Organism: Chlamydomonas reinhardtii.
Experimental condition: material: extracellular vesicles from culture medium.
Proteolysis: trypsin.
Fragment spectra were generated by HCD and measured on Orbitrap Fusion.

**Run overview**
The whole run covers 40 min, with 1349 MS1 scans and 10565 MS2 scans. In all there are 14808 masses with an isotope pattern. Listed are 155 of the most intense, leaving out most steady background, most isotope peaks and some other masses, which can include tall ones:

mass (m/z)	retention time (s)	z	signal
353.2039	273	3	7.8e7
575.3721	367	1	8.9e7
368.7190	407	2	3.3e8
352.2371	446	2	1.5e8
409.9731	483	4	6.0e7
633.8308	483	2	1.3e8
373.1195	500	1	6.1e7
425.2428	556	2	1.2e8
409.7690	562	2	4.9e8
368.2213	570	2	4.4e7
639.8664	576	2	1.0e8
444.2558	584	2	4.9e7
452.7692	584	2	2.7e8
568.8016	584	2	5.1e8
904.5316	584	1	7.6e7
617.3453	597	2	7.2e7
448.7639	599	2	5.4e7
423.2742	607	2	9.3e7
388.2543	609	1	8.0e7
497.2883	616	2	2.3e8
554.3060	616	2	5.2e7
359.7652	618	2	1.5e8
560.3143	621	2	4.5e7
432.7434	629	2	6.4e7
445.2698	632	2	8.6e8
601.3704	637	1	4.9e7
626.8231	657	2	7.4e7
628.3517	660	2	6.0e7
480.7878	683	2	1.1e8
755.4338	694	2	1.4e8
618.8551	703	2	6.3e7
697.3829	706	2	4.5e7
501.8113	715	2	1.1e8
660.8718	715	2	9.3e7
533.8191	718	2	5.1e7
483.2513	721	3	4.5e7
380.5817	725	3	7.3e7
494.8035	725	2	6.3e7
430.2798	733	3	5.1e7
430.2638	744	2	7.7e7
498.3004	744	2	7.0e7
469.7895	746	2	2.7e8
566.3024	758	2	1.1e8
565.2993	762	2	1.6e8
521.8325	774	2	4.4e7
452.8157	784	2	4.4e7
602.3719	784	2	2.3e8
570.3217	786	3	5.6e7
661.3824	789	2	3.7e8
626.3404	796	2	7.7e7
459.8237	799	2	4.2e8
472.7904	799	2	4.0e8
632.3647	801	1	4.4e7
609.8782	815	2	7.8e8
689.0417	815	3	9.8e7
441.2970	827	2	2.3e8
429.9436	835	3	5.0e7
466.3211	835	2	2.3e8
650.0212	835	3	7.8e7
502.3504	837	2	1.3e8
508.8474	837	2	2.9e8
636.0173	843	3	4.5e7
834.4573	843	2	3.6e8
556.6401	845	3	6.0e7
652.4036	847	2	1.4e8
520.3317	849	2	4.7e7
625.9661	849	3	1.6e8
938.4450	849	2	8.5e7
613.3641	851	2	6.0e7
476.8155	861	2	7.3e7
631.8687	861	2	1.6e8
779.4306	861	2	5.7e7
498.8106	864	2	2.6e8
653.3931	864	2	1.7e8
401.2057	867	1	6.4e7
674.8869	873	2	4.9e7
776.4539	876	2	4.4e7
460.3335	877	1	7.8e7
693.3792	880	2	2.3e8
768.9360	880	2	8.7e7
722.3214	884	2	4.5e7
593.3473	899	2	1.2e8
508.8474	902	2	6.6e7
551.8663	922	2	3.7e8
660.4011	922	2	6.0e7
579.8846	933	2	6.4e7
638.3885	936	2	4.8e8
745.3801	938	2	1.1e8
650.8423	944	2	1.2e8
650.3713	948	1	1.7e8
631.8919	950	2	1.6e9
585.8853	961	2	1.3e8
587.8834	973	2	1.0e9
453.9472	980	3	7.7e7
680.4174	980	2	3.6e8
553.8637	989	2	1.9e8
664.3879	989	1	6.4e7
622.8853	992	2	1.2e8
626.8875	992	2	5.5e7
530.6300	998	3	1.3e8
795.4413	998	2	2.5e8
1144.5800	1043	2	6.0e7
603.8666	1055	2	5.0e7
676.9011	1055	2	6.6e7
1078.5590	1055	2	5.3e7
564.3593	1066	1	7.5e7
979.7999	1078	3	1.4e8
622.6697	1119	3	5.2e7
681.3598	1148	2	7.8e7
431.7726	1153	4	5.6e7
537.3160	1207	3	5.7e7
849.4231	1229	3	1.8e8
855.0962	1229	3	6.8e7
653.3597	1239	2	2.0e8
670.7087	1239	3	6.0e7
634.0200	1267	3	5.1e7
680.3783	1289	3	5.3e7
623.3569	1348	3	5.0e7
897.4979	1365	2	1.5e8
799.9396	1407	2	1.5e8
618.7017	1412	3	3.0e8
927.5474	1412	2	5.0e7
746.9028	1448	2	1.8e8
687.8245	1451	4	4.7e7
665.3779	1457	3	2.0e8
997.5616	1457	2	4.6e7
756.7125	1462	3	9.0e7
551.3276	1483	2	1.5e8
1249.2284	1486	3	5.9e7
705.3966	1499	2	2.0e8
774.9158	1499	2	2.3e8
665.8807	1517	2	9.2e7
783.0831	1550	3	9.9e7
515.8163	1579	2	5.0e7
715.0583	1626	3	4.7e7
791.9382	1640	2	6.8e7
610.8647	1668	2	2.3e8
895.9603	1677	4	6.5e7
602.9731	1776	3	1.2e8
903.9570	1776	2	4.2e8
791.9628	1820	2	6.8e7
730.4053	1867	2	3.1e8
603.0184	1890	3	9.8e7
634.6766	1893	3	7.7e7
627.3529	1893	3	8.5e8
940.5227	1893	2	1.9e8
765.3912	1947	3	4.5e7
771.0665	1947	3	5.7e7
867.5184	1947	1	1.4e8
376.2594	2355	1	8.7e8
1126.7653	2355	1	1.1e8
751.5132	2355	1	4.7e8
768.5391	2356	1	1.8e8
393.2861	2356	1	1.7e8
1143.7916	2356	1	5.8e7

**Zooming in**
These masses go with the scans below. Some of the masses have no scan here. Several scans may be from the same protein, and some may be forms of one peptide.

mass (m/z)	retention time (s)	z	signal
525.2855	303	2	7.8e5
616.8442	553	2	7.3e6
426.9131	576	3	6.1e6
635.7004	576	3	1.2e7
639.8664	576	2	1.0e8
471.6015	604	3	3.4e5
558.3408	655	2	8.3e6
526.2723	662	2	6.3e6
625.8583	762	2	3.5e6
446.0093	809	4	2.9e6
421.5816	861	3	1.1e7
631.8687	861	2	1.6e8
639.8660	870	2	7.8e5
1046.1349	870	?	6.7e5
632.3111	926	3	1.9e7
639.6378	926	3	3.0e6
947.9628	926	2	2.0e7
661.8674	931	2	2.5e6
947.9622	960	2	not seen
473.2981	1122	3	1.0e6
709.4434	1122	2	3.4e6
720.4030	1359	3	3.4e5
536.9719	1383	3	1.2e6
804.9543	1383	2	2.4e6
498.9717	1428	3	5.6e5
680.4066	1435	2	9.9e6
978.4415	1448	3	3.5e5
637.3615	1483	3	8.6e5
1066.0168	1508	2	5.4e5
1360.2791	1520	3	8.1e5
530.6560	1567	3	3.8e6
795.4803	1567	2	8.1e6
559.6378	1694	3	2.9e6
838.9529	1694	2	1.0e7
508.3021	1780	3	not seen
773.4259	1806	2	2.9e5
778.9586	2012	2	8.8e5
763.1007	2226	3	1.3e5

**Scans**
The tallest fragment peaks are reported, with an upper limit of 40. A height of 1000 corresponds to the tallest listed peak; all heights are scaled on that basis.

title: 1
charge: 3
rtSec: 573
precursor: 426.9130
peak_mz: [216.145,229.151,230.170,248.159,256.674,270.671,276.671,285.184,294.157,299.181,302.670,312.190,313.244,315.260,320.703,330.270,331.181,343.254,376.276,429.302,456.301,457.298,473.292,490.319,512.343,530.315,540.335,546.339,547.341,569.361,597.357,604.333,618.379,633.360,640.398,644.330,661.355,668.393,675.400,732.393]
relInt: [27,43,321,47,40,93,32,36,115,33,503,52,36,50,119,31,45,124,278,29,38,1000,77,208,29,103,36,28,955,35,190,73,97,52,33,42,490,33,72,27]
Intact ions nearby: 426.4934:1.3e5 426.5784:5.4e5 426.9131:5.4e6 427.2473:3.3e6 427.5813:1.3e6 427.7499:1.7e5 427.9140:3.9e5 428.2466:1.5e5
Peak identities: y1 at 376.276, y2 at 490.319, y3 at 547.341, y4 at 618.379, y5 at 675.400, b1 at 343.254, b2 at 457.298, b3 at 604.333, b4 at 661.355, b5 at 732.393, y2-NH3 at 473.292, y3-NH3 at 530.315, b3-CH4SO at 540.335, b4-CH4SO at 597.357, b4-NH3 at 644.330, b5-CH4SO at 668.393, a1 at 315.260, a2 at 429.302, a4 at 633.360, tag ion at 230.170
Candidate peptides: {"(+229.16)-INM(+15.99)GAGNK(+229.16)": "very strong, 99%"}

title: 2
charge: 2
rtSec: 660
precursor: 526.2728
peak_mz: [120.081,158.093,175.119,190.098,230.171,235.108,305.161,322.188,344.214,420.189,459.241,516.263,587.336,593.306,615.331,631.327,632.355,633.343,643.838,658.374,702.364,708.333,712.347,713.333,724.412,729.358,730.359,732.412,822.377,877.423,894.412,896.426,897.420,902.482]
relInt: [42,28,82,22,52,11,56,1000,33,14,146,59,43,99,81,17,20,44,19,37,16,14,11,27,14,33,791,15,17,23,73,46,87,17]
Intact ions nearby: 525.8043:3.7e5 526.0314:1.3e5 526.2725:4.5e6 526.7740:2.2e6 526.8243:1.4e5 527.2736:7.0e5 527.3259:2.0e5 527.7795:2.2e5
Peak identities: y1 at 175.119, y2 at 322.188, y5 at 593.306, y6 at 708.333, b1 at 344.214, b2 at 459.241, b3 at 516.263, b4 at 615.331, b5 at 730.359, b6 at 877.423, y1-NH3 at 158.093, y2-NH3 at 305.161, y3-NH3 at 420.189, b5-H2O at 712.347, b5-NH3 at 713.333, a4 at 587.336, a5 at 702.364, F immonium at 120.081, tag ion at 230.171
Candidate peptides: {"(+229.16)-NDGVDFR": "very strong, 98%"}

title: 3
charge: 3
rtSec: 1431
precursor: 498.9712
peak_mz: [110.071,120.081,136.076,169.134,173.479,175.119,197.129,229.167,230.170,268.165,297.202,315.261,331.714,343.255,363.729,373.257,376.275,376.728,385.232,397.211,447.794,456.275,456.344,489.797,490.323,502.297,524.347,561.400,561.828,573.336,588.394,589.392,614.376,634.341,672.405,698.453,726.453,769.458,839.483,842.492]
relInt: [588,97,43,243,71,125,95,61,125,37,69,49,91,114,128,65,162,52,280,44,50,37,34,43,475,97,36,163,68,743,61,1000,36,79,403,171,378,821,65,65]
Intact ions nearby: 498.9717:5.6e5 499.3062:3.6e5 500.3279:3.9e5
Peak identities: y1 at 175.119, y3 at 373.257, y4 at 502.297, y5 at 573.336, y6 at 672.405, y7 at 769.458, y7^2 at 385.232, b1 at 343.255, b2 at 490.323, b3 at 589.392, b4 at 726.453, b4^2 at 363.729, b8^2 at 561.828, a1 at 315.261, a3 at 561.400, a4 at 698.453, int(PV-CO) at 169.134, int(PV) at 197.129, int(PVA) at 268.165, int(PVAE) at 397.211, H immonium at 110.071, F immonium at 120.081, tag ion at 230.170
Candidate peptides: {"(+229.16)-IFVHPVAEVVR": "very strong, 99%"}

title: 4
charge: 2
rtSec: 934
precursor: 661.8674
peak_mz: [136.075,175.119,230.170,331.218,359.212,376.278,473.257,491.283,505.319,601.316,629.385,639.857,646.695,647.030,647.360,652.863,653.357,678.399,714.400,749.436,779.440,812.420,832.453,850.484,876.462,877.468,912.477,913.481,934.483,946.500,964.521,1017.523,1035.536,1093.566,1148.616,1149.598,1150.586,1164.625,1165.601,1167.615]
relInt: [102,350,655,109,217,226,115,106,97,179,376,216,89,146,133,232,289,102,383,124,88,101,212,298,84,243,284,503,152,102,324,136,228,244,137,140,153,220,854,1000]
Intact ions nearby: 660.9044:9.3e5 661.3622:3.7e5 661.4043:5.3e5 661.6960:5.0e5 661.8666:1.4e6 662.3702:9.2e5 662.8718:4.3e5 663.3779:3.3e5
Peak identities: y1 at 175.119, y7 at 779.440, y8 at 850.484, y9 at 964.521, b1 at 359.212, b2 at 473.257, b4 at 601.316, b5 at 714.400, b6 at 877.468, b7 at 934.483, b8 at 1035.536, b9 at 1148.616, b8-H2O at 1017.523, a1 at 331.218, prec-H2O^2 at 652.863, prec-NH3^2 at 653.357, Y immonium at 136.075, tag ion at 230.170
Candidate peptides: {"(+229.16)-ENAGLYGTIR": "very strong, 99%"}

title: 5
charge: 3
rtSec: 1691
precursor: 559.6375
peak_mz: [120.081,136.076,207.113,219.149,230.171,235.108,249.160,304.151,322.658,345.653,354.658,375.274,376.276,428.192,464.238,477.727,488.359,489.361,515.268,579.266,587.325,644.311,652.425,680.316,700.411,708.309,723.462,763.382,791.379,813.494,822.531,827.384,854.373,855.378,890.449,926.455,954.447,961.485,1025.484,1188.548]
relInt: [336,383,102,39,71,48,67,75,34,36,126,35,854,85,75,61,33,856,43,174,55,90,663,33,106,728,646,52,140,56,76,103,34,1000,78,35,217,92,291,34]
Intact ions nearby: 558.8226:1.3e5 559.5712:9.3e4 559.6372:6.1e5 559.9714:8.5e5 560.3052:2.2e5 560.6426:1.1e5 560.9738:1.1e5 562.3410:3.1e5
Peak identities: y1 at 376.276, y2 at 489.361, y3 at 652.425, y4 at 723.462, y5 at 822.531, b2 at 464.238, b3 at 579.266, b4 at 708.309, b5 at 855.378, b6 at 954.447, b7 at 1025.484, b8 at 1188.548, b3-CH4SO at 515.268, b4-CH4SO at 644.311, b5-CH4SO at 791.379, b6-CH4SO at 890.449, b7-CH4SO at 961.485, a4 at 680.316, a5 at 827.384, a6 at 926.455, int(AY-CO) at 207.113, int(AY) at 235.108, F immonium at 120.081, Y immonium at 136.076, tag ion at 230.171
Candidate peptides: {"(+229.16)-SM(+15.99)DEFVAYLK(+229.16)": "very strong, 99%"}

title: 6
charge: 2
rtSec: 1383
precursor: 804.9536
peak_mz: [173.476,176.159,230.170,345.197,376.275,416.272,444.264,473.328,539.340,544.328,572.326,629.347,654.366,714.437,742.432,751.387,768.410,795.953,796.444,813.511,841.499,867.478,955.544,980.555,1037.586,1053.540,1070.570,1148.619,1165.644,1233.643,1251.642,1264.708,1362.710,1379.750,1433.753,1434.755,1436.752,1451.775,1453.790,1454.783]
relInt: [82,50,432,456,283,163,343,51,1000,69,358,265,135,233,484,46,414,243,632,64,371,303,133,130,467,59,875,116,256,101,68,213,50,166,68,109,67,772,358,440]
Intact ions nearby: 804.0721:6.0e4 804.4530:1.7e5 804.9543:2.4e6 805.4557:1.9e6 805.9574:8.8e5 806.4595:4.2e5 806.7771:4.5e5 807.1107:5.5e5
Peak identities: y1 at 376.275, y2 at 539.340, y3 at 654.366, y4 at 768.410, y5 at 867.478, y6 at 980.555, y7 at 1037.586, y8 at 1165.644, y9 at 1264.708, b1 at 345.197, b2 at 444.264, b3 at 572.326, b4 at 629.347, b5 at 742.432, b6 at 841.499, b7 at 955.544, b8 at 1070.570, b9 at 1233.643, y4-NH3 at 751.387, y8-NH3 at 1148.619, b8-NH3 at 1053.540, a2 at 416.272, a3 at 544.328, a5 at 714.437, prec-H2O^2 at 795.953, prec-NH3^2 at 796.444, tag ion at 230.170
Candidate peptides: {"(+229.16)-DVQGLVNDYK(+229.16)": "very strong, 99%"}

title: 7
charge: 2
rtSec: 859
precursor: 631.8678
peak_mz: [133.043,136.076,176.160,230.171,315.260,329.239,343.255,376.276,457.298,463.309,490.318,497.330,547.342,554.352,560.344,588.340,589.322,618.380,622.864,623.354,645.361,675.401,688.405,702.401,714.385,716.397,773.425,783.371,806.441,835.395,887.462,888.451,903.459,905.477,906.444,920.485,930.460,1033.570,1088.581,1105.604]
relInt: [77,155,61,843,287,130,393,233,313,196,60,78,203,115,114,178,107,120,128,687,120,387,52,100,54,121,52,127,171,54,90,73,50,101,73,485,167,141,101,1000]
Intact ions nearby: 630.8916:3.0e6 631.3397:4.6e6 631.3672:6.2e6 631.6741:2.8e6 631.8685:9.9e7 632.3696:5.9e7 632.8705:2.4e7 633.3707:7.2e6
Compared with scan 1, this peptide measures about 16.00 Da lighter. Recurring here: that scan's b1, b2, y1, y2, y3, y4 and y5. Shifted by that mass: scan 1's b3 to 588.340, b4 to 645.361, b5 to 716.397.
Peak identities: y1 at 376.276, y2 at 490.318, y3 at 547.342, y4 at 618.380, y5 at 675.401, y6 at 806.441, y7 at 920.485, b1 at 343.255, b2 at 457.298, b3 at 588.340, b4 at 645.361, b5 at 716.397, b6 at 773.425, b7 at 887.462, y7-NH3 at 903.459, a1 at 315.260, a3 at 560.344, a5 at 688.405, prec-H2O^2 at 622.864, prec-NH3^2 at 623.354, tag ion at 230.171
Candidate peptides: {"(+229.16)-INMGAGNK(+229.16)": "very strong, 99%"}

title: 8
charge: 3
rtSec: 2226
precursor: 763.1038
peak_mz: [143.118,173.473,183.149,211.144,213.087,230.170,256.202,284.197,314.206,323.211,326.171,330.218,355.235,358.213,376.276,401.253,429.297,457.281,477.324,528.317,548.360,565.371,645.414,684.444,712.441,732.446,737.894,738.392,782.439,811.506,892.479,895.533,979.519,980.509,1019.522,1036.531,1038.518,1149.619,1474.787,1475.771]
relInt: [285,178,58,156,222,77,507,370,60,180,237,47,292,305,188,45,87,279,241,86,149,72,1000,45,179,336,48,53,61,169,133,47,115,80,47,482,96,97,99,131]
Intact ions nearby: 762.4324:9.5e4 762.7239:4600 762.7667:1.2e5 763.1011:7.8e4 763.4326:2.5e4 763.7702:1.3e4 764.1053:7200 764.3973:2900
Peak identities: none made
Candidate peptides: not identified

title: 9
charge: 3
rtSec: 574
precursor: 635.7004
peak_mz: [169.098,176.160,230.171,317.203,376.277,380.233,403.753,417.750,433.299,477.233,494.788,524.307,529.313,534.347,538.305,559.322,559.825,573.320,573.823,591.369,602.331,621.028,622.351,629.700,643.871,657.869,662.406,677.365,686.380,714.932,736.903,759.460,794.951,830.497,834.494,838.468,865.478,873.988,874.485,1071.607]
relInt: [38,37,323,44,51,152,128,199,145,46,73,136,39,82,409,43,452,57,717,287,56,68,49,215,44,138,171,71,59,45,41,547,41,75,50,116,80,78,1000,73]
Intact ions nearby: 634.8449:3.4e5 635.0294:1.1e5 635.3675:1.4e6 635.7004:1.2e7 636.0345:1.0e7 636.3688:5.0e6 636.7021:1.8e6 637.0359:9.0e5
Peak identities: y1 at 376.277, y2 at 433.299, y3 at 534.347, y4 at 591.369, y5 at 662.406, y6 at 759.460, y6^2 at 380.233, y7 at 830.497, y10 at 1071.607, y11^2 at 714.932, y12^2 at 794.951, b1 at 317.203, b2 at 477.233, b3 at 834.494, b3^2 at 417.750, b5^2 at 494.788, b6^2 at 538.305, b7^2 at 573.823, b8^2 at 622.351, b9^2 at 657.869, b10^2 at 686.380, b11^2 at 736.903, prec-H2O^3 at 629.700, int(AP) at 169.098, tag ion at 230.171
Candidate peptides: {"(+229.16)-SC(+57.02)K(+229.16)PGSAPAGTGK(+229.16)": "very strong, 99%"}

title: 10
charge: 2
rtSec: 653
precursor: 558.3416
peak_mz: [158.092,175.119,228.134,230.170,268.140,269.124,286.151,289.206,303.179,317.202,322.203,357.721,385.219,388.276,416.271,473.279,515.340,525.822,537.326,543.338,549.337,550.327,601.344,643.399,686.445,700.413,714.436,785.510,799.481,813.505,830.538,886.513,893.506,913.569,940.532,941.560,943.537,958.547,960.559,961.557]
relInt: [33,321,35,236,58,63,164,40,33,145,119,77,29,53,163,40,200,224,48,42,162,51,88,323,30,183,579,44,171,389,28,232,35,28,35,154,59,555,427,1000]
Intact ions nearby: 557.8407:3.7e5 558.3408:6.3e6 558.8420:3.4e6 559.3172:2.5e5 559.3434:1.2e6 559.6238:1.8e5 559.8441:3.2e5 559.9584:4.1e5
Peak identities: y1 at 175.119, y2 at 303.179, y4 at 473.279, y5 at 601.344, y6 at 700.413, y7 at 799.481, b1 at 317.202, b2 at 416.271, b3 at 515.340, b4 at 643.399, b5 at 714.436, b6 at 813.505, b7 at 941.560, y1-NH3 at 158.092, y2-NH3 at 286.151, y3-NH3 at 385.219, a1 at 289.206, a2 at 388.276, a5 at 686.445, a6 at 785.510, a7 at 913.569, prec-H2O^2 at 549.337, int(VQ) at 228.134, tag ion at 230.170
Candidate peptides: {"(+229.16)-SVVQAVQR": "very strong, 99%"}

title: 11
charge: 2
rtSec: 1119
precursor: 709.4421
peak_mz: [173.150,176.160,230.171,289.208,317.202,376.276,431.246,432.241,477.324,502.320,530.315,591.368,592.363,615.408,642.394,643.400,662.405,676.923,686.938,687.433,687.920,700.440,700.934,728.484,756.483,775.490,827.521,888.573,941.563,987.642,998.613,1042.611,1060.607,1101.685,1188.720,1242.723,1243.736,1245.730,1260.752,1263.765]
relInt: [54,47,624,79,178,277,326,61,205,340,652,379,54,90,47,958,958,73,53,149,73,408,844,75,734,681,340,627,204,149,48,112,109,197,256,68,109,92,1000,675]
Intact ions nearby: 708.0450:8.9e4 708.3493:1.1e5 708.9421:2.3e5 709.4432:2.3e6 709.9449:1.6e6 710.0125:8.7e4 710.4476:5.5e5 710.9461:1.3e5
Peak identities: y1 at 376.276, y2 at 477.324, y3 at 591.368, y4 at 662.405, y5 at 775.490, y6 at 888.573, y7 at 987.642, y8 at 1101.685, b1 at 317.202, b2 at 431.246, b3 at 530.315, b4 at 643.400, b5 at 756.483, b6 at 827.521, b7 at 941.563, b8 at 1042.611, a1 at 289.208, a3 at 502.320, a4 at 615.408, a5 at 728.484, prec-H2O^2 at 700.440, prec-NH3^2 at 700.934, tag ion at 230.171
Candidate peptides: {"(+229.16)-SNVLIANTK(+229.16)": "very strong, 99%"}

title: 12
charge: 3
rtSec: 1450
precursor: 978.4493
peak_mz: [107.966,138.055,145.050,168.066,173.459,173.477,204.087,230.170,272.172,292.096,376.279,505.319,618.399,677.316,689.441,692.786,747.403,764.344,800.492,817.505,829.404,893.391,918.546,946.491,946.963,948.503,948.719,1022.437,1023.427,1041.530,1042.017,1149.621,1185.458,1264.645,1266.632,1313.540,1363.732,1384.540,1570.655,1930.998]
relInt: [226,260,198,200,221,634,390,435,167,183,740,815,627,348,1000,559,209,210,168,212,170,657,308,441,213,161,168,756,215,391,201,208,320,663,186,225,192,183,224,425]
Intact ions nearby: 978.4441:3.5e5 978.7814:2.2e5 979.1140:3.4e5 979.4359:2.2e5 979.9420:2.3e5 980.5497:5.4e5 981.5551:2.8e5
Peak identities: y1 at 376.279, y2 at 505.319, y3 at 618.399, y4 at 689.441, y5 at 817.505, y6 at 918.546, y8 at 1149.621, y9 at 1264.645, y10 at 1363.732, b4 at 677.316, b5 at 764.344, b6 at 893.391, b7 at 1022.437, b8 at 1185.458, b9 at 1313.540, b10 at 1384.540, int(M(+31.99)Q) at 292.096, tag ion at 230.170
Candidate peptides: {"(+229.16)-NADM(+15.99)SEEM(+31.99)QADAVDC(+57.02)ATQALEK(+229.16)": "strong, 90%"}

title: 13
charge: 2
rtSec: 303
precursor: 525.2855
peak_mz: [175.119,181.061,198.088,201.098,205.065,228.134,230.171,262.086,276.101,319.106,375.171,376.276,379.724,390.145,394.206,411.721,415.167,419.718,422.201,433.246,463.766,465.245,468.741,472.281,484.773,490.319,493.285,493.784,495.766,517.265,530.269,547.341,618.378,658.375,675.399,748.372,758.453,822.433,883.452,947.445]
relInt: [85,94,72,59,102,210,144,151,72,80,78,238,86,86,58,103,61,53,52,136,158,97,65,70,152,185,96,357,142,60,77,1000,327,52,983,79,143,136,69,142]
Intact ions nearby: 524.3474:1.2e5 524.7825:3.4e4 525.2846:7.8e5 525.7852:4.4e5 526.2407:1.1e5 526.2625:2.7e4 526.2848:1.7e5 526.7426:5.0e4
Relative to scan 1, this peptide measures about 229.16 Da lighter. Shared peaks include scan 1's y1, y2, y3, y4 and y5. Shifted by that mass: scan 1's b2 to 228.134, b3 to 375.171.
Peak identities: y1 at 376.276, y2 at 490.319, y3 at 547.341, y4 at 618.378, y5 at 675.399, y6 at 822.433, y6^2 at 411.721, y7^2 at 468.741, b2 at 228.134, b3 at 375.171, y5-NH3 at 658.375, y6-CH4SO^2 at 379.724, b4-NH3 at 415.167, prec-CH4SO^2 at 493.285, int(M(+15.99)G) at 205.065, int(NM(+15.99)) at 262.086, int(M(+15.99)GA) at 276.101, int(NM(+15.99)G) at 319.106, int(NM(+15.99)GA) at 390.145, tag ion at 230.171
Candidate peptides: {"INM(+15.99)GAGNK(+229.16)": "very strong, 99%"}

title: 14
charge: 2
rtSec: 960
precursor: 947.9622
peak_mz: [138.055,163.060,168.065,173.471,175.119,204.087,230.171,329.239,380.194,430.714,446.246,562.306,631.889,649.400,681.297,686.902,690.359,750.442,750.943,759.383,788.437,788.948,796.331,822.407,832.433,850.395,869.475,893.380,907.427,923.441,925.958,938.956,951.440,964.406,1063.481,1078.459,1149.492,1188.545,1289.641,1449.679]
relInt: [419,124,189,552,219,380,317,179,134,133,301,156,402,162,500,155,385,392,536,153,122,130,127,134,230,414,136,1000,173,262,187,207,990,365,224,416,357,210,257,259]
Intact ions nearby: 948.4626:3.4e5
Peak identities: y1 at 175.119, y7 at 832.433, y12 at 1289.641, y13 at 1449.679, b2 at 446.246, b8 at 1063.481, prec-H2O^2 at 938.956, tag ion at 230.171
Candidate peptides: {"(+229.16)-TDC(+57.02)PSTTAPSSTVWR": "strong, 90%"}

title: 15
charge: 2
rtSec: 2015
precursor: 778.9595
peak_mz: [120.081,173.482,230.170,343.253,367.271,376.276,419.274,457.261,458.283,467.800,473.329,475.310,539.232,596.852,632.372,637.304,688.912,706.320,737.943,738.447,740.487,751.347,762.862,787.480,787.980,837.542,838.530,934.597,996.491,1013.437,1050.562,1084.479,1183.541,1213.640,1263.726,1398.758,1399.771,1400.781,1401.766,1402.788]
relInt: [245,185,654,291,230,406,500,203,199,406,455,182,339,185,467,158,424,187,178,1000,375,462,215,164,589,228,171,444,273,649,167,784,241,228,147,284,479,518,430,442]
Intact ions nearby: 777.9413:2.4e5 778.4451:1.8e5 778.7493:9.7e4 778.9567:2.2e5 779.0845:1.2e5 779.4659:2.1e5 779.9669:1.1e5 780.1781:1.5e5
Peak identities: y1 at 376.276, y5 at 838.530, b1 at 343.253, b2 at 458.283, b7-H2O at 1050.562, F immonium at 120.081, tag ion at 230.170
Candidate peptides: {"(+229.16)-IDAW(+3.99)TTFLK(+229.16)": "weak, 40%"}

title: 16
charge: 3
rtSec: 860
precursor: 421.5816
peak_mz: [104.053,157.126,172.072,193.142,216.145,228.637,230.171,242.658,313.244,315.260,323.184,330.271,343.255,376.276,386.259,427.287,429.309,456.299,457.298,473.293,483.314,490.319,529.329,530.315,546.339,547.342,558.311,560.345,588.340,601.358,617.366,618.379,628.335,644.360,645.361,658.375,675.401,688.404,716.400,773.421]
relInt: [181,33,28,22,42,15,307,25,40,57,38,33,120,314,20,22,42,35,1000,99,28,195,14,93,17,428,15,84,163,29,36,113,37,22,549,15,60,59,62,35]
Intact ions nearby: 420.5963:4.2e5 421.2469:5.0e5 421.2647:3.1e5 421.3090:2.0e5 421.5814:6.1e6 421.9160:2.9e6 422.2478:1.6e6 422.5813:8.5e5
Same neutral mass as scan 7, at another charge and at about the same time. Recurring here: scan 7's b4, b5, b6, y1, y2, y3, y4 and y5.
Peak identities: y1 at 376.276, y2 at 490.319, y3 at 547.342, y4 at 618.379, y5 at 675.401, b1 at 343.255, b2 at 457.298, b3 at 588.340, b4 at 645.361, b5 at 716.400, b6 at 773.421, y2-NH3 at 473.293, y3-H2O at 529.329, y3-NH3 at 530.315, y4-NH3 at 601.358, y5-NH3 at 658.375, b4-NH3 at 628.335, a1 at 315.260, a3 at 560.345, a4 at 617.366, a5 at 688.404, int(GN) at 172.072, M immonium at 104.053, tag ion at 230.171
Candidate peptides: {"(+229.16)-INMGAGNK(+229.16)": "very strong, 99%"}

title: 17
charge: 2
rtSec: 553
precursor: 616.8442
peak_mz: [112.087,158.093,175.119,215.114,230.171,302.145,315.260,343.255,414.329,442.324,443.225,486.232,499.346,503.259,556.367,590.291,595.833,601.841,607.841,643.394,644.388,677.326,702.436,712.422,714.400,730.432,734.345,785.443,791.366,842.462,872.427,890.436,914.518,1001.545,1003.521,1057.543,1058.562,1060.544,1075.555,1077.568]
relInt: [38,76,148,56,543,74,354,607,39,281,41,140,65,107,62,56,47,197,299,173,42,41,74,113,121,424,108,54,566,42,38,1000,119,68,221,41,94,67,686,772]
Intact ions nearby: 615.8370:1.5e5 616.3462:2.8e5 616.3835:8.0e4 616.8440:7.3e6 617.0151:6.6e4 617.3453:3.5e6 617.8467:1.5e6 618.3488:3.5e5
Peak identities: y1 at 175.119, y5 at 503.259, y6 at 590.291, y7 at 677.326, y8 at 734.345, y9 at 791.366, y10 at 890.436, b1 at 343.255, b2 at 442.324, b3 at 499.346, b4 at 556.367, b5 at 643.394, b6 at 730.432, b8 at 914.518, b9 at 1001.545, b10 at 1058.562, y1-NH3 at 158.093, y2-NH3 at 215.114, y3-NH3 at 302.145, y5-NH3 at 486.232, y10-H2O at 872.427, b6-H2O at 712.422, a1 at 315.260, a2 at 414.329, a6 at 702.436, prec-H2O^2 at 607.841, R-NH3 immonium at 112.087, tag ion at 230.171
Candidate peptides: {"(+229.16)-IVGGSSPSSGR": "very strong, 99%"}

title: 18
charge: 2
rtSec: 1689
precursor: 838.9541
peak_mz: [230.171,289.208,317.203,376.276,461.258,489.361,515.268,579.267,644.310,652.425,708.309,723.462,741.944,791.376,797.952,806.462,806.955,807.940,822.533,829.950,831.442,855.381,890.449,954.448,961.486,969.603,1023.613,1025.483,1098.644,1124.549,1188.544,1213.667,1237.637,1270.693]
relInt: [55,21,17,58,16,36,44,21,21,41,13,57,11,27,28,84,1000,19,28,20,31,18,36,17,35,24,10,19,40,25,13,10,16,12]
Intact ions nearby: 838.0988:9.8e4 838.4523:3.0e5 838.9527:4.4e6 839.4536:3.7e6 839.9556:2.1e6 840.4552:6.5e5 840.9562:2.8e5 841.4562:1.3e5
Same neutral mass as scan 5, in a different charge state and at about the same time. Shared peaks include scan 5's b6, b7, b8, y1, y2, y3, y4 and y5.
Peak identities: y1 at 376.276, y2 at 489.361, y3 at 652.425, y4 at 723.462, y5 at 822.533, y6 at 969.603, y7 at 1098.644, y8 at 1213.667, b1 at 317.203, b3 at 579.267, b4 at 708.309, b5 at 855.381, b6 at 954.448, b7 at 1025.483, b8 at 1188.544, b3-CH4SO at 515.268, b4-CH4SO at 644.310, b5-CH4SO at 791.376, b6-CH4SO at 890.449, b7-CH4SO at 961.486, b8-CH4SO at 1124.549, b9-CH4SO at 1237.637, a1 at 289.208, prec-CH4SO^2 at 806.955, prec-H2O^2 at 829.950, tag ion at 230.171
Candidate peptides: {"(+229.16)-SM(+15.99)DEFVAYLK(+229.16)": "very strong, 99%"}

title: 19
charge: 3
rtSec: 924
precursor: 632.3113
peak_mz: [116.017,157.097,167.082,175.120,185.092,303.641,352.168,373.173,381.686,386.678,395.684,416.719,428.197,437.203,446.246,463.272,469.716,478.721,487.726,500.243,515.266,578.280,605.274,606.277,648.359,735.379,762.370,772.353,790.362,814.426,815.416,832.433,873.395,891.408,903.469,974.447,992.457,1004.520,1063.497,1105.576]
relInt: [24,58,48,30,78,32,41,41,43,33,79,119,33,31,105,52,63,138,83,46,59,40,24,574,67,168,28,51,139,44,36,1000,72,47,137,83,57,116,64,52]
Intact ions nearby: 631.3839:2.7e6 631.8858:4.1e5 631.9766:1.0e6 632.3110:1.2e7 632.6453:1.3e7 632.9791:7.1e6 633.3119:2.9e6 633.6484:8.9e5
The same neutral mass as scan 14, in a different charge state. Recurring here: that scan's b2, b8, y1 and y7.
Peak identities: y1 at 175.120, y6 at 735.379, y7 at 832.433, y7^2 at 416.719, y8 at 903.469, y9 at 1004.520, y10 at 1105.576, b2 at 446.246, b3 at 606.277, b5 at 790.362, b6 at 891.408, b7 at 992.457, b8 at 1063.497, y7-H2O at 814.426, b5-H2O at 772.353, b6-H2O at 873.395, b7-H2O at 974.447, a3 at 578.280, a5 at 762.370, int(PS-CO) at 157.097, int(PS-H2O) at 167.082, int(PS) at 185.092, int(PSST) at 373.173
Candidate peptides: {"(+229.16)-TDC(+57.02)PSTTAPSSTVWR": "very strong, 99%"}

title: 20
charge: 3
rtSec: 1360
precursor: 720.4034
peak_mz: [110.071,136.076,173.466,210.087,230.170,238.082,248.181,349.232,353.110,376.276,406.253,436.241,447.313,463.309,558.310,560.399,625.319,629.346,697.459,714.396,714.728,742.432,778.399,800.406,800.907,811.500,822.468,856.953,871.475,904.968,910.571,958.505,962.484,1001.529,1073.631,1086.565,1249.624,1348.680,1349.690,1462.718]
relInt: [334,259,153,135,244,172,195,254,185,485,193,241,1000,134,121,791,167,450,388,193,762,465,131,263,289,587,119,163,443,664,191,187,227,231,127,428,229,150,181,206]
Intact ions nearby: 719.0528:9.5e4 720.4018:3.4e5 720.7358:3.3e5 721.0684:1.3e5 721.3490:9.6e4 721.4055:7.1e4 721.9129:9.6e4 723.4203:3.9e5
Peak identities: y1 at 376.276, y2 at 447.313, y3 at 560.399, y4 at 697.459, y4^2 at 349.232, y5 at 811.500, y5^2 at 406.253, y6 at 910.571, y7 at 1073.631, b3 at 558.310, b4 at 629.346, b5 at 742.432, b6 at 871.475, b7 at 958.505, b8 at 1086.565, b9 at 1249.624, b12^2 at 800.406, b13^2 at 856.953, prec-H2O^3 at 714.396, prec-NH3^3 at 714.728, H immonium at 110.071, Y immonium at 136.076, tag ion at 230.170, b12^2 13C at 800.907
Candidate peptides: {"(+229.16)-AEQALESQYVNHLAK(+229.16)": "very strong, 99%"}

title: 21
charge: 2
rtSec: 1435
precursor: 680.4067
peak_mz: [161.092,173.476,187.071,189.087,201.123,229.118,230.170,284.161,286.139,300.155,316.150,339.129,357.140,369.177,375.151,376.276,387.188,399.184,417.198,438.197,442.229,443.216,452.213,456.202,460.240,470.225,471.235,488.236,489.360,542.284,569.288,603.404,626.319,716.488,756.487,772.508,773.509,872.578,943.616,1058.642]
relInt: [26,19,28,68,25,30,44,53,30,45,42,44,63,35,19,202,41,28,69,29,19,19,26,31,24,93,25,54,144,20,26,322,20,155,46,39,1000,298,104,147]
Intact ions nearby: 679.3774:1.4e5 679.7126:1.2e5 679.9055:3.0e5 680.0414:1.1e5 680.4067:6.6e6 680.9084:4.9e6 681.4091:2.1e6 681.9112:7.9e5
Peak identities: y1 at 376.276, y2 at 489.360, y3 at 603.404, y4 at 716.488, y5 at 773.509, y6 at 872.578, y7 at 943.616, y8 at 1058.642, b2 at 189.087, b4 at 417.198, b5 at 488.236, y5-NH3 at 756.487, b3-H2O at 284.161, b4-H2O at 399.184, b5-H2O at 470.225, b6-H2O at 569.288, b7-H2O at 626.319, a2 at 161.092, a5 at 460.240, int(DA) at 187.071, int(SI) at 201.123, int(ID) at 229.118, int(DAV) at 286.139, int(IDA) at 300.155, int(SID) at 316.150, int(SIDA) at 387.188, tag ion at 230.170
Candidate peptides: {"TSIDAVGLNLK(+229.16)": "very strong, 99%"}

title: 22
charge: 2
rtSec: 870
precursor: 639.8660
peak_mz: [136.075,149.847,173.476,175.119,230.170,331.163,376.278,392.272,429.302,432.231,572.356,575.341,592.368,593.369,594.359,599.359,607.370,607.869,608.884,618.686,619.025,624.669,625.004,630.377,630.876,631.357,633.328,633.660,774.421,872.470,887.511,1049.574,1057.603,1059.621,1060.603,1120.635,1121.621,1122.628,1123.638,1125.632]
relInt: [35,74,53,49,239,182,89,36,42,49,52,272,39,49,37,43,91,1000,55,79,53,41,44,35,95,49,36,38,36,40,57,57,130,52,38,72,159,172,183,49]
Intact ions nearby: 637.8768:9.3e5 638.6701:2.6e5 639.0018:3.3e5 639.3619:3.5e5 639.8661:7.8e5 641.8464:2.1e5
Peak identities: y1 at 376.278, a2 at 429.302, prec-CH4SO^2 at 607.869, prec-NH3^2 at 631.357, tag ion at 230.170
Candidate peptides: {"(+229.16)-INM(+15.99)GAGNK(+229.16)": "weak, 60%"}

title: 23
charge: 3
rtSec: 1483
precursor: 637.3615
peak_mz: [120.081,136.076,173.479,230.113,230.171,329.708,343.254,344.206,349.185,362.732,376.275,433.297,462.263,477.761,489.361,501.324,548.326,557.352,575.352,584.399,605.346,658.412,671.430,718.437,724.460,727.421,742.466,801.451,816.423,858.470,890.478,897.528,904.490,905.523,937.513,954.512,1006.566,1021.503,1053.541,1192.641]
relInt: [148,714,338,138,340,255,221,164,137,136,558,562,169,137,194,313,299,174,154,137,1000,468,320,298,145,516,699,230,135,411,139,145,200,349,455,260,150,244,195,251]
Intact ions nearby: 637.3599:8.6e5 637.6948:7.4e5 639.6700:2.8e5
Peak identities: y1 at 376.275, y2 at 433.297, y3 at 548.326, y4 at 605.346, y5 at 718.437, y7 at 904.490, b1 at 343.254, b4 at 584.399, b5 at 671.430, b6 at 742.466, b7 at 905.523, b10 at 1192.641, b6-H2O at 724.460, int(AAS) at 230.113, Y immonium at 136.076, tag ion at 230.171
Candidate peptides: {"(+229.16)-LVAASAYTGEIGDGK(+229.16)": "very strong, 99%"}

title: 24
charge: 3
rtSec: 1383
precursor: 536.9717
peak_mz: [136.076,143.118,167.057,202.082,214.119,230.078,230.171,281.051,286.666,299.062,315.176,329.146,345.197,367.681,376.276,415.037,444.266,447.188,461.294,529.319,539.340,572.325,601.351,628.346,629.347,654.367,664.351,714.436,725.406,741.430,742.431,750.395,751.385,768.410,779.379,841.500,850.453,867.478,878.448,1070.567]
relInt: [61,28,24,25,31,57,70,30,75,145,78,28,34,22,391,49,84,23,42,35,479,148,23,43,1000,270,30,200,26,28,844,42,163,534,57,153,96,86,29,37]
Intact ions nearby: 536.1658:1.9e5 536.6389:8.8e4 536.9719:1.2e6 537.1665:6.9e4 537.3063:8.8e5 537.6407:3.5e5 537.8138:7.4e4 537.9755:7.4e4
Same neutral mass as scan 6, at another charge and at about the same time. Shared peaks include scan 6's b5, b6, b8, y1, y2, y3, y4 and y5.
Peak identities: y1 at 376.276, y2 at 539.340, y3 at 654.367, y4 at 768.410, y5 at 867.478, b1 at 345.197, b2 at 444.266, b3 at 572.325, b4 at 629.347, b5 at 742.431, b6 at 841.500, b8 at 1070.567, y4-H2O at 750.395, y4-NH3 at 751.385, y5-NH3 at 850.453, b5-NH3 at 725.406, a4 at 601.351, a5 at 714.436, int(ND-CO) at 202.082, int(VN) at 214.119, int(ND) at 230.078, int(VND) at 329.146, Y immonium at 136.076, tag ion at 230.171
Candidate peptides: {"(+229.16)-DVQGLVNDYK(+229.16)": "very strong, 99%"}

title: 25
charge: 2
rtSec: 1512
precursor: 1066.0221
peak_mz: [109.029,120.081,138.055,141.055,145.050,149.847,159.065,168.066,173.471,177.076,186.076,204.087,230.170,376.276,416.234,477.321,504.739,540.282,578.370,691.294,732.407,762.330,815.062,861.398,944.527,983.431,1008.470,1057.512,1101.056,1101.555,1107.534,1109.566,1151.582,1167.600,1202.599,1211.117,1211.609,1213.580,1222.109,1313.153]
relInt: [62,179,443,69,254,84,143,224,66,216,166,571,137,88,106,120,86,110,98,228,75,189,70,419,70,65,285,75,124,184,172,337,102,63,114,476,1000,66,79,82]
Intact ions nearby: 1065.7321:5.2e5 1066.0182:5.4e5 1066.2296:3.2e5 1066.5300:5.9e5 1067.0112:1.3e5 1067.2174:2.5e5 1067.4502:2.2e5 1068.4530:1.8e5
Peak identities: y4 at 540.282, y8 at 983.431, b7 at 944.527, prec-NH3^2 at 1057.512, F immonium at 120.081, tag ion at 230.170
Candidate peptides: {"(+229.16)-SGITNIEGFPC(+57.02)ADYTTR": "weak, 60%"}

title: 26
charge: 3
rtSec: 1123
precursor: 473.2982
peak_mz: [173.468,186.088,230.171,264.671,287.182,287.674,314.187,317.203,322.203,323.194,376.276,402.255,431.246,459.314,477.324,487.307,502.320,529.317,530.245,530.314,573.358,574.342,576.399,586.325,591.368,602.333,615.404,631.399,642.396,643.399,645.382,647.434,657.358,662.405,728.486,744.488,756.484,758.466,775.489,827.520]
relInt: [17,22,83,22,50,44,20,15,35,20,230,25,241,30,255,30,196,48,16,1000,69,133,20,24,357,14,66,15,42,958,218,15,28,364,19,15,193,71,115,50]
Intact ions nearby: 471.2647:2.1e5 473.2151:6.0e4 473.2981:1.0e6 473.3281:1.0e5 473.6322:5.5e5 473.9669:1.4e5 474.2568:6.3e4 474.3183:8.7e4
The same neutral mass as scan 11, at another charge and at about the same time. Shared peaks include that scan's b4, b5, b6, y1, y2, y3, y4 and y5.
Peak identities: y1 at 376.276, y2 at 477.324, y3 at 591.368, y4 at 662.405, y5 at 775.489, b1 at 317.203, b2 at 431.246, b3 at 530.314, b4 at 643.399, b5 at 756.484, b6 at 827.520, y2-H2O at 459.314, y3-H2O at 573.358, y3-NH3 at 574.342, y3-H2O^2 at 287.182, y3-NH3^2 at 287.674, y4-NH3 at 645.382, y4-NH3^2 at 323.194, y5-NH3 at 758.466, a3 at 502.320, a4 at 615.404, a5 at 728.486, int(AN) at 186.088, tag ion at 230.171
Candidate peptides: {"(+229.16)-SNVLIANTK(+229.16)": "very strong, 99%"}

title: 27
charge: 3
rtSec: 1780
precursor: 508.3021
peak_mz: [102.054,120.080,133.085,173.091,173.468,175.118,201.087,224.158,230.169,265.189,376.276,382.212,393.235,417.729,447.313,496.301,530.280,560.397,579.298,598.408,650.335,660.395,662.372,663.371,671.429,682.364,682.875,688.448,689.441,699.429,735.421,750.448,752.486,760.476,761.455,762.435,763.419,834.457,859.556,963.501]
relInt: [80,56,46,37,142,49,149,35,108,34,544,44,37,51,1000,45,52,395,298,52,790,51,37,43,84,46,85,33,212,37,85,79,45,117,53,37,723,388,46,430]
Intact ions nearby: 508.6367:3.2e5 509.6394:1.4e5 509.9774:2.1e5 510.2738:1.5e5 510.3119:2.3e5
Peak identities: y1 at 376.276, y2 at 447.313, y2^2 at 224.158, y3 at 560.397, y4 at 689.441, y5 at 760.476, b1 at 393.235, b3 at 579.298, b4 at 650.335, b5 at 763.419, b6 at 834.457, b7 at 963.501, y4-H2O at 671.429, a5 at 735.421, int(AE-CO) at 173.091, int(AE) at 201.087, E immonium at 102.054, tag ion at 230.169
Candidate peptides: {"(+229.16)-YADALAELAK(+229.16)": "very strong, 99%"}

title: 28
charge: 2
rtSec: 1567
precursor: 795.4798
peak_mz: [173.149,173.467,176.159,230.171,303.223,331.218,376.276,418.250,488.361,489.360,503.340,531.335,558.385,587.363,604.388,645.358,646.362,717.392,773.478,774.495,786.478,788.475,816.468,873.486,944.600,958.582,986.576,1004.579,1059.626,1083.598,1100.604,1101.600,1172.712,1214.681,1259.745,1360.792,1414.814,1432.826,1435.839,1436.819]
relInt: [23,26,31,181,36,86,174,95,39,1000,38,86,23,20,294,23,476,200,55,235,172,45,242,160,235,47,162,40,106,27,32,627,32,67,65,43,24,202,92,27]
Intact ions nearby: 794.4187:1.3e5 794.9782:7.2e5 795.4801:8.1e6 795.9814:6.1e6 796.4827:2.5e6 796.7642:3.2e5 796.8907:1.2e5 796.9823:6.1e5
Peak identities: y1 at 376.276, y2 at 489.360, y3 at 604.388, y5 at 774.495, y7 at 944.600, y8 at 1059.626, y9 at 1172.712, y10 at 1259.745, b1 at 331.218, b2 at 418.250, b3 at 531.335, b4 at 646.362, b5 at 717.392, b6 at 816.468, b7 at 873.486, b8 at 986.576, b9 at 1101.600, b10 at 1214.681, y3-NH3 at 587.363, b9-H2O at 1083.598, a1 at 303.223, a3 at 503.340, a6 at 788.475, a8 at 958.582, prec-H2O^2 at 786.478, tag ion at 230.171
Candidate peptides: {"(+229.16)-TSIDAVGLN(+0.98)LK(+229.16)": "very strong, 99%"}

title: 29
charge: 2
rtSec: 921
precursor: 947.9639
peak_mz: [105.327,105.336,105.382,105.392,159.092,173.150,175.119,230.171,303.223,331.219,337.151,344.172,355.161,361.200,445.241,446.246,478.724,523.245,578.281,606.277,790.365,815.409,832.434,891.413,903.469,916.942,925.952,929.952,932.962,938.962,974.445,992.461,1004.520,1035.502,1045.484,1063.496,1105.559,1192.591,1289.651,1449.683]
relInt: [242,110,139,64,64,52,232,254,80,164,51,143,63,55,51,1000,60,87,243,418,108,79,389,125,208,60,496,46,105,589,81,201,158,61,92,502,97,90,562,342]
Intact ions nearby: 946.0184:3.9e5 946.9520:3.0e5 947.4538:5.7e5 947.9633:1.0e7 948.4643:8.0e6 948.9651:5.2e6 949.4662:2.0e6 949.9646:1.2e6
Same neutral mass as scan 19, at another charge and at about the same time. The peaks in common include that scan's b6, b7, b8, y1, y7, y8, y9 and y10.
Peak identities: y1 at 175.119, y2 at 361.200, y7 at 832.434, y8 at 903.469, y9 at 1004.520, y10 at 1105.559, y11 at 1192.591, y12 at 1289.651, y13 at 1449.683, b1 at 331.219, b2 at 446.246, b3 at 606.277, b5 at 790.365, b6 at 891.413, b7 at 992.461, b8 at 1063.496, y2-NH3 at 344.172, y7-NH3 at 815.409, b7-H2O at 974.445, b8-H2O at 1045.484, a1 at 303.223, a3 at 578.281, a8 at 1035.502, prec-H2O^2 at 938.962, W immonium at 159.092, tag ion at 230.171
Candidate peptides: {"(+229.16)-TDC(+57.02)PSTTAPSSTVWR": "very strong, 99%"}

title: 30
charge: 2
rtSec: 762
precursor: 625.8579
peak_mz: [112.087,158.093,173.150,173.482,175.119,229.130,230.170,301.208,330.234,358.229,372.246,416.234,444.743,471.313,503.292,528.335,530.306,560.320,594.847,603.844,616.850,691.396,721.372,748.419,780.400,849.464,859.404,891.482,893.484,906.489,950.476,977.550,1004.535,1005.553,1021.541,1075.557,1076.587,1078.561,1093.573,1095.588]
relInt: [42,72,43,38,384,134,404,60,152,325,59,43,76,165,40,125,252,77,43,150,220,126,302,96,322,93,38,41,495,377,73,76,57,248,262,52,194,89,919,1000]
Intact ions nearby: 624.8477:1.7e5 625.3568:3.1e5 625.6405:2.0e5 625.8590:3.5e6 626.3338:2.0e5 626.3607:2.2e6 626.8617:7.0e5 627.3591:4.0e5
Peak identities: y1 at 175.119, y5 at 503.292, y6 at 560.320, y8 at 780.400, y9 at 893.484, b1 at 358.229, b2 at 471.313, b3 at 528.335, b4 at 691.396, b5 at 748.419, b6 at 849.464, b7 at 906.489, b8 at 1005.553, b9 at 1076.587, y1-NH3 at 158.093, y2-NH3 at 229.130, a1 at 330.234, prec-H2O^2 at 616.850, R-NH3 immonium at 112.087, tag ion at 230.170
Candidate peptides: {"(+229.16)-QLGYGTGVAR": "very strong, 99%"}

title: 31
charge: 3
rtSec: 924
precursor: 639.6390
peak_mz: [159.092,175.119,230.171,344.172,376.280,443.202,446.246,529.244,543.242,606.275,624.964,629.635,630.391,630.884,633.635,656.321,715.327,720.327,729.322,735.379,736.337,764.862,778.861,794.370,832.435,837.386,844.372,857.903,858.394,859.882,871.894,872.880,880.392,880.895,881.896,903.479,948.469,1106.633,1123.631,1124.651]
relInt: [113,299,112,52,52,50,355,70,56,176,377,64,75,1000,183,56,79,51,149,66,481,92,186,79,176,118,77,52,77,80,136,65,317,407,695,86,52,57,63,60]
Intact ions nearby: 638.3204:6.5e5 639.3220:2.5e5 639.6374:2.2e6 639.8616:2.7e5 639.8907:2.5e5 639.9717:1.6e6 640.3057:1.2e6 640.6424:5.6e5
Peak identities: none made
Candidate peptides: unknown

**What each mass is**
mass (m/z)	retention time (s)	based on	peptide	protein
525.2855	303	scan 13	INM(+15.99)GAGNK(+229.16)	GP1
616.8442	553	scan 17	(+229.16)-IVGGSSPSSGR	SRCR domain-containing protein (A0A2K3DUW9)
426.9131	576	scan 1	(+229.16)-INM(+15.99)GAGNK(+229.16)	GP1
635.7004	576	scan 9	(+229.16)-SC(+57.02)K(+229.16)PGSAPAGTGK(+229.16)	C-type lectin domain-containing protein (A0A2K3CTD2)
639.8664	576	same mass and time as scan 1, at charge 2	(+229.16)-INM(+15.99)GAGNK(+229.16)	GP1
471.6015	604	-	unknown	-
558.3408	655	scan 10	(+229.16)-SVVQAVQR	Acetohydroxy-acid reductoisomerase (A8IAT4)
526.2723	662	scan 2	(+229.16)-NDGVDFR	Acetohydroxy-acid reductoisomerase (A8IAT4)
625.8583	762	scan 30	(+229.16)-QLGYGTGVAR	SRCR domain-containing protein (A0A2K3DUW9)
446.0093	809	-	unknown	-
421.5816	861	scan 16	(+229.16)-INMGAGNK(+229.16)	GP1
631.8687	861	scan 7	(+229.16)-INMGAGNK(+229.16)	GP1
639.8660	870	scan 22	(+229.16)-INM(+15.99)GAGNK(+229.16) (uncertain)	GP1, if the peptide is right
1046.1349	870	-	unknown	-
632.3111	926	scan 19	(+229.16)-TDC(+57.02)PSTTAPSSTVWR	Uncharacterized protein (A8HP72)
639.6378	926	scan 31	unknown	-
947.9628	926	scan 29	(+229.16)-TDC(+57.02)PSTTAPSSTVWR	Uncharacterized protein (A8HP72)
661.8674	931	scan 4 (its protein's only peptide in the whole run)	(+229.16)-ENAGLYGTIR	Uncharacterized protein (A0A2K3E0P6) (rests on one peptide)
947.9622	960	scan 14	(+229.16)-TDC(+57.02)PSTTAPSSTVWR	Uncharacterized protein (A8HP72)
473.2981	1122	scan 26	(+229.16)-SNVLIANTK(+229.16)	NAD-dependent epimerase/dehydratase domain-containing protein (A8IIK4)
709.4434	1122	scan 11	(+229.16)-SNVLIANTK(+229.16)	NAD-dependent epimerase/dehydratase domain-containing protein (A8IIK4)
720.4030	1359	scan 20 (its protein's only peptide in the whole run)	(+229.16)-AEQALESQYVNHLAK(+229.16)	HVA22-like protein (A8IDS5) (rests on one peptide)
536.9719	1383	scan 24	(+229.16)-DVQGLVNDYK(+229.16)	NAD-dependent epimerase/dehydratase domain-containing protein (A8IIK4)
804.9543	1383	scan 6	(+229.16)-DVQGLVNDYK(+229.16)	NAD-dependent epimerase/dehydratase domain-containing protein (A8IIK4)
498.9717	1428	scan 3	(+229.16)-IFVHPVAEVVR	GLB1
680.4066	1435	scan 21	TSIDAVGLNLK(+229.16)	GP1
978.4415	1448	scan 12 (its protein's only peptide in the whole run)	(+229.16)-NADM(+15.99)SEEM(+31.99)QADAVDC(+57.02)ATQALEK(+229.16)	Dynein 8 kDa light chain, flagellar outer arm (Q39580) (rests on one peptide)
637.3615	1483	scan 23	(+229.16)-LVAASAYTGEIGDGK(+229.16)	GLB1
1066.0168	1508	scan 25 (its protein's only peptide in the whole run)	(+229.16)-SGITNIEGFPC(+57.02)ADYTTR (uncertain)	3-oxoacyl-[acyl-carrier-protein] synthase (A8JCK1), if the peptide is right (rests on one peptide)
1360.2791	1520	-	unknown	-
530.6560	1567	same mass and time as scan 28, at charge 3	(+229.16)-TSIDAVGLN(+0.98)LK(+229.16)	GP1
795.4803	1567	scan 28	(+229.16)-TSIDAVGLN(+0.98)LK(+229.16)	GP1
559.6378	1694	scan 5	(+229.16)-SM(+15.99)DEFVAYLK(+229.16)	Uncharacterized protein (A8HP72)
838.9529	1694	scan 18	(+229.16)-SM(+15.99)DEFVAYLK(+229.16)	Uncharacterized protein (A8HP72)
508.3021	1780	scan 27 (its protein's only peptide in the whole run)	(+229.16)-YADALAELAK(+229.16)	Uncharacterized protein (A0A2K3DLW1) (rests on one peptide)
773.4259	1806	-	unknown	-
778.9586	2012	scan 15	(+229.16)-IDAW(+3.99)TTFLK(+229.16) (only a guess)	Uncharacterized protein (A8HP72), if the peptide is right
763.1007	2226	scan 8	unknown	-

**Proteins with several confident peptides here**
- Scans 1, 7, 13, 16, 21 and 28: 2 peptides of Vegetative cell wall protein gp1 (GP1, Q9FPQ6). These scans cover residues 534-541 and 545-555 of its 555 residues. Scan 22 may belong here too.
- Scans 2 and 10: 2 peptides of Acetohydroxy-acid reductoisomerase (CHLRE_10g434750v5, A8IAT4). These scans cover residues 191-197 and 370-377 of its 555 residues.
- Scans 3 and 23: 2 peptides of Nitrogen regulatory protein PII (GLB1, A0ABF7PHF3). These scans cover residues 155-180 of its 205 residues.
- Scans 5, 14, 18, 19 and 29: 2 peptides of Uncharacterized protein (CHLRE_01g010400v5, A8HP72). These scans cover residues 74-88 and 146-155 of its 187 residues. Scan 15 may belong here too.
- Scans 6, 11, 24 and 26: 2 peptides of NAD-dependent epimerase/dehydratase domain-containing protein (CHLRE_10g440050v5, A8IIK4). These scans cover residues 31-39 and 321-330 of its 439 residues.
- Scans 17 and 30: 2 peptides of SRCR domain-containing protein (CHLRE_04g230536v5, A0A2K3DUW9). These scans cover residues 286-296 and 488-497 of its 955 residues.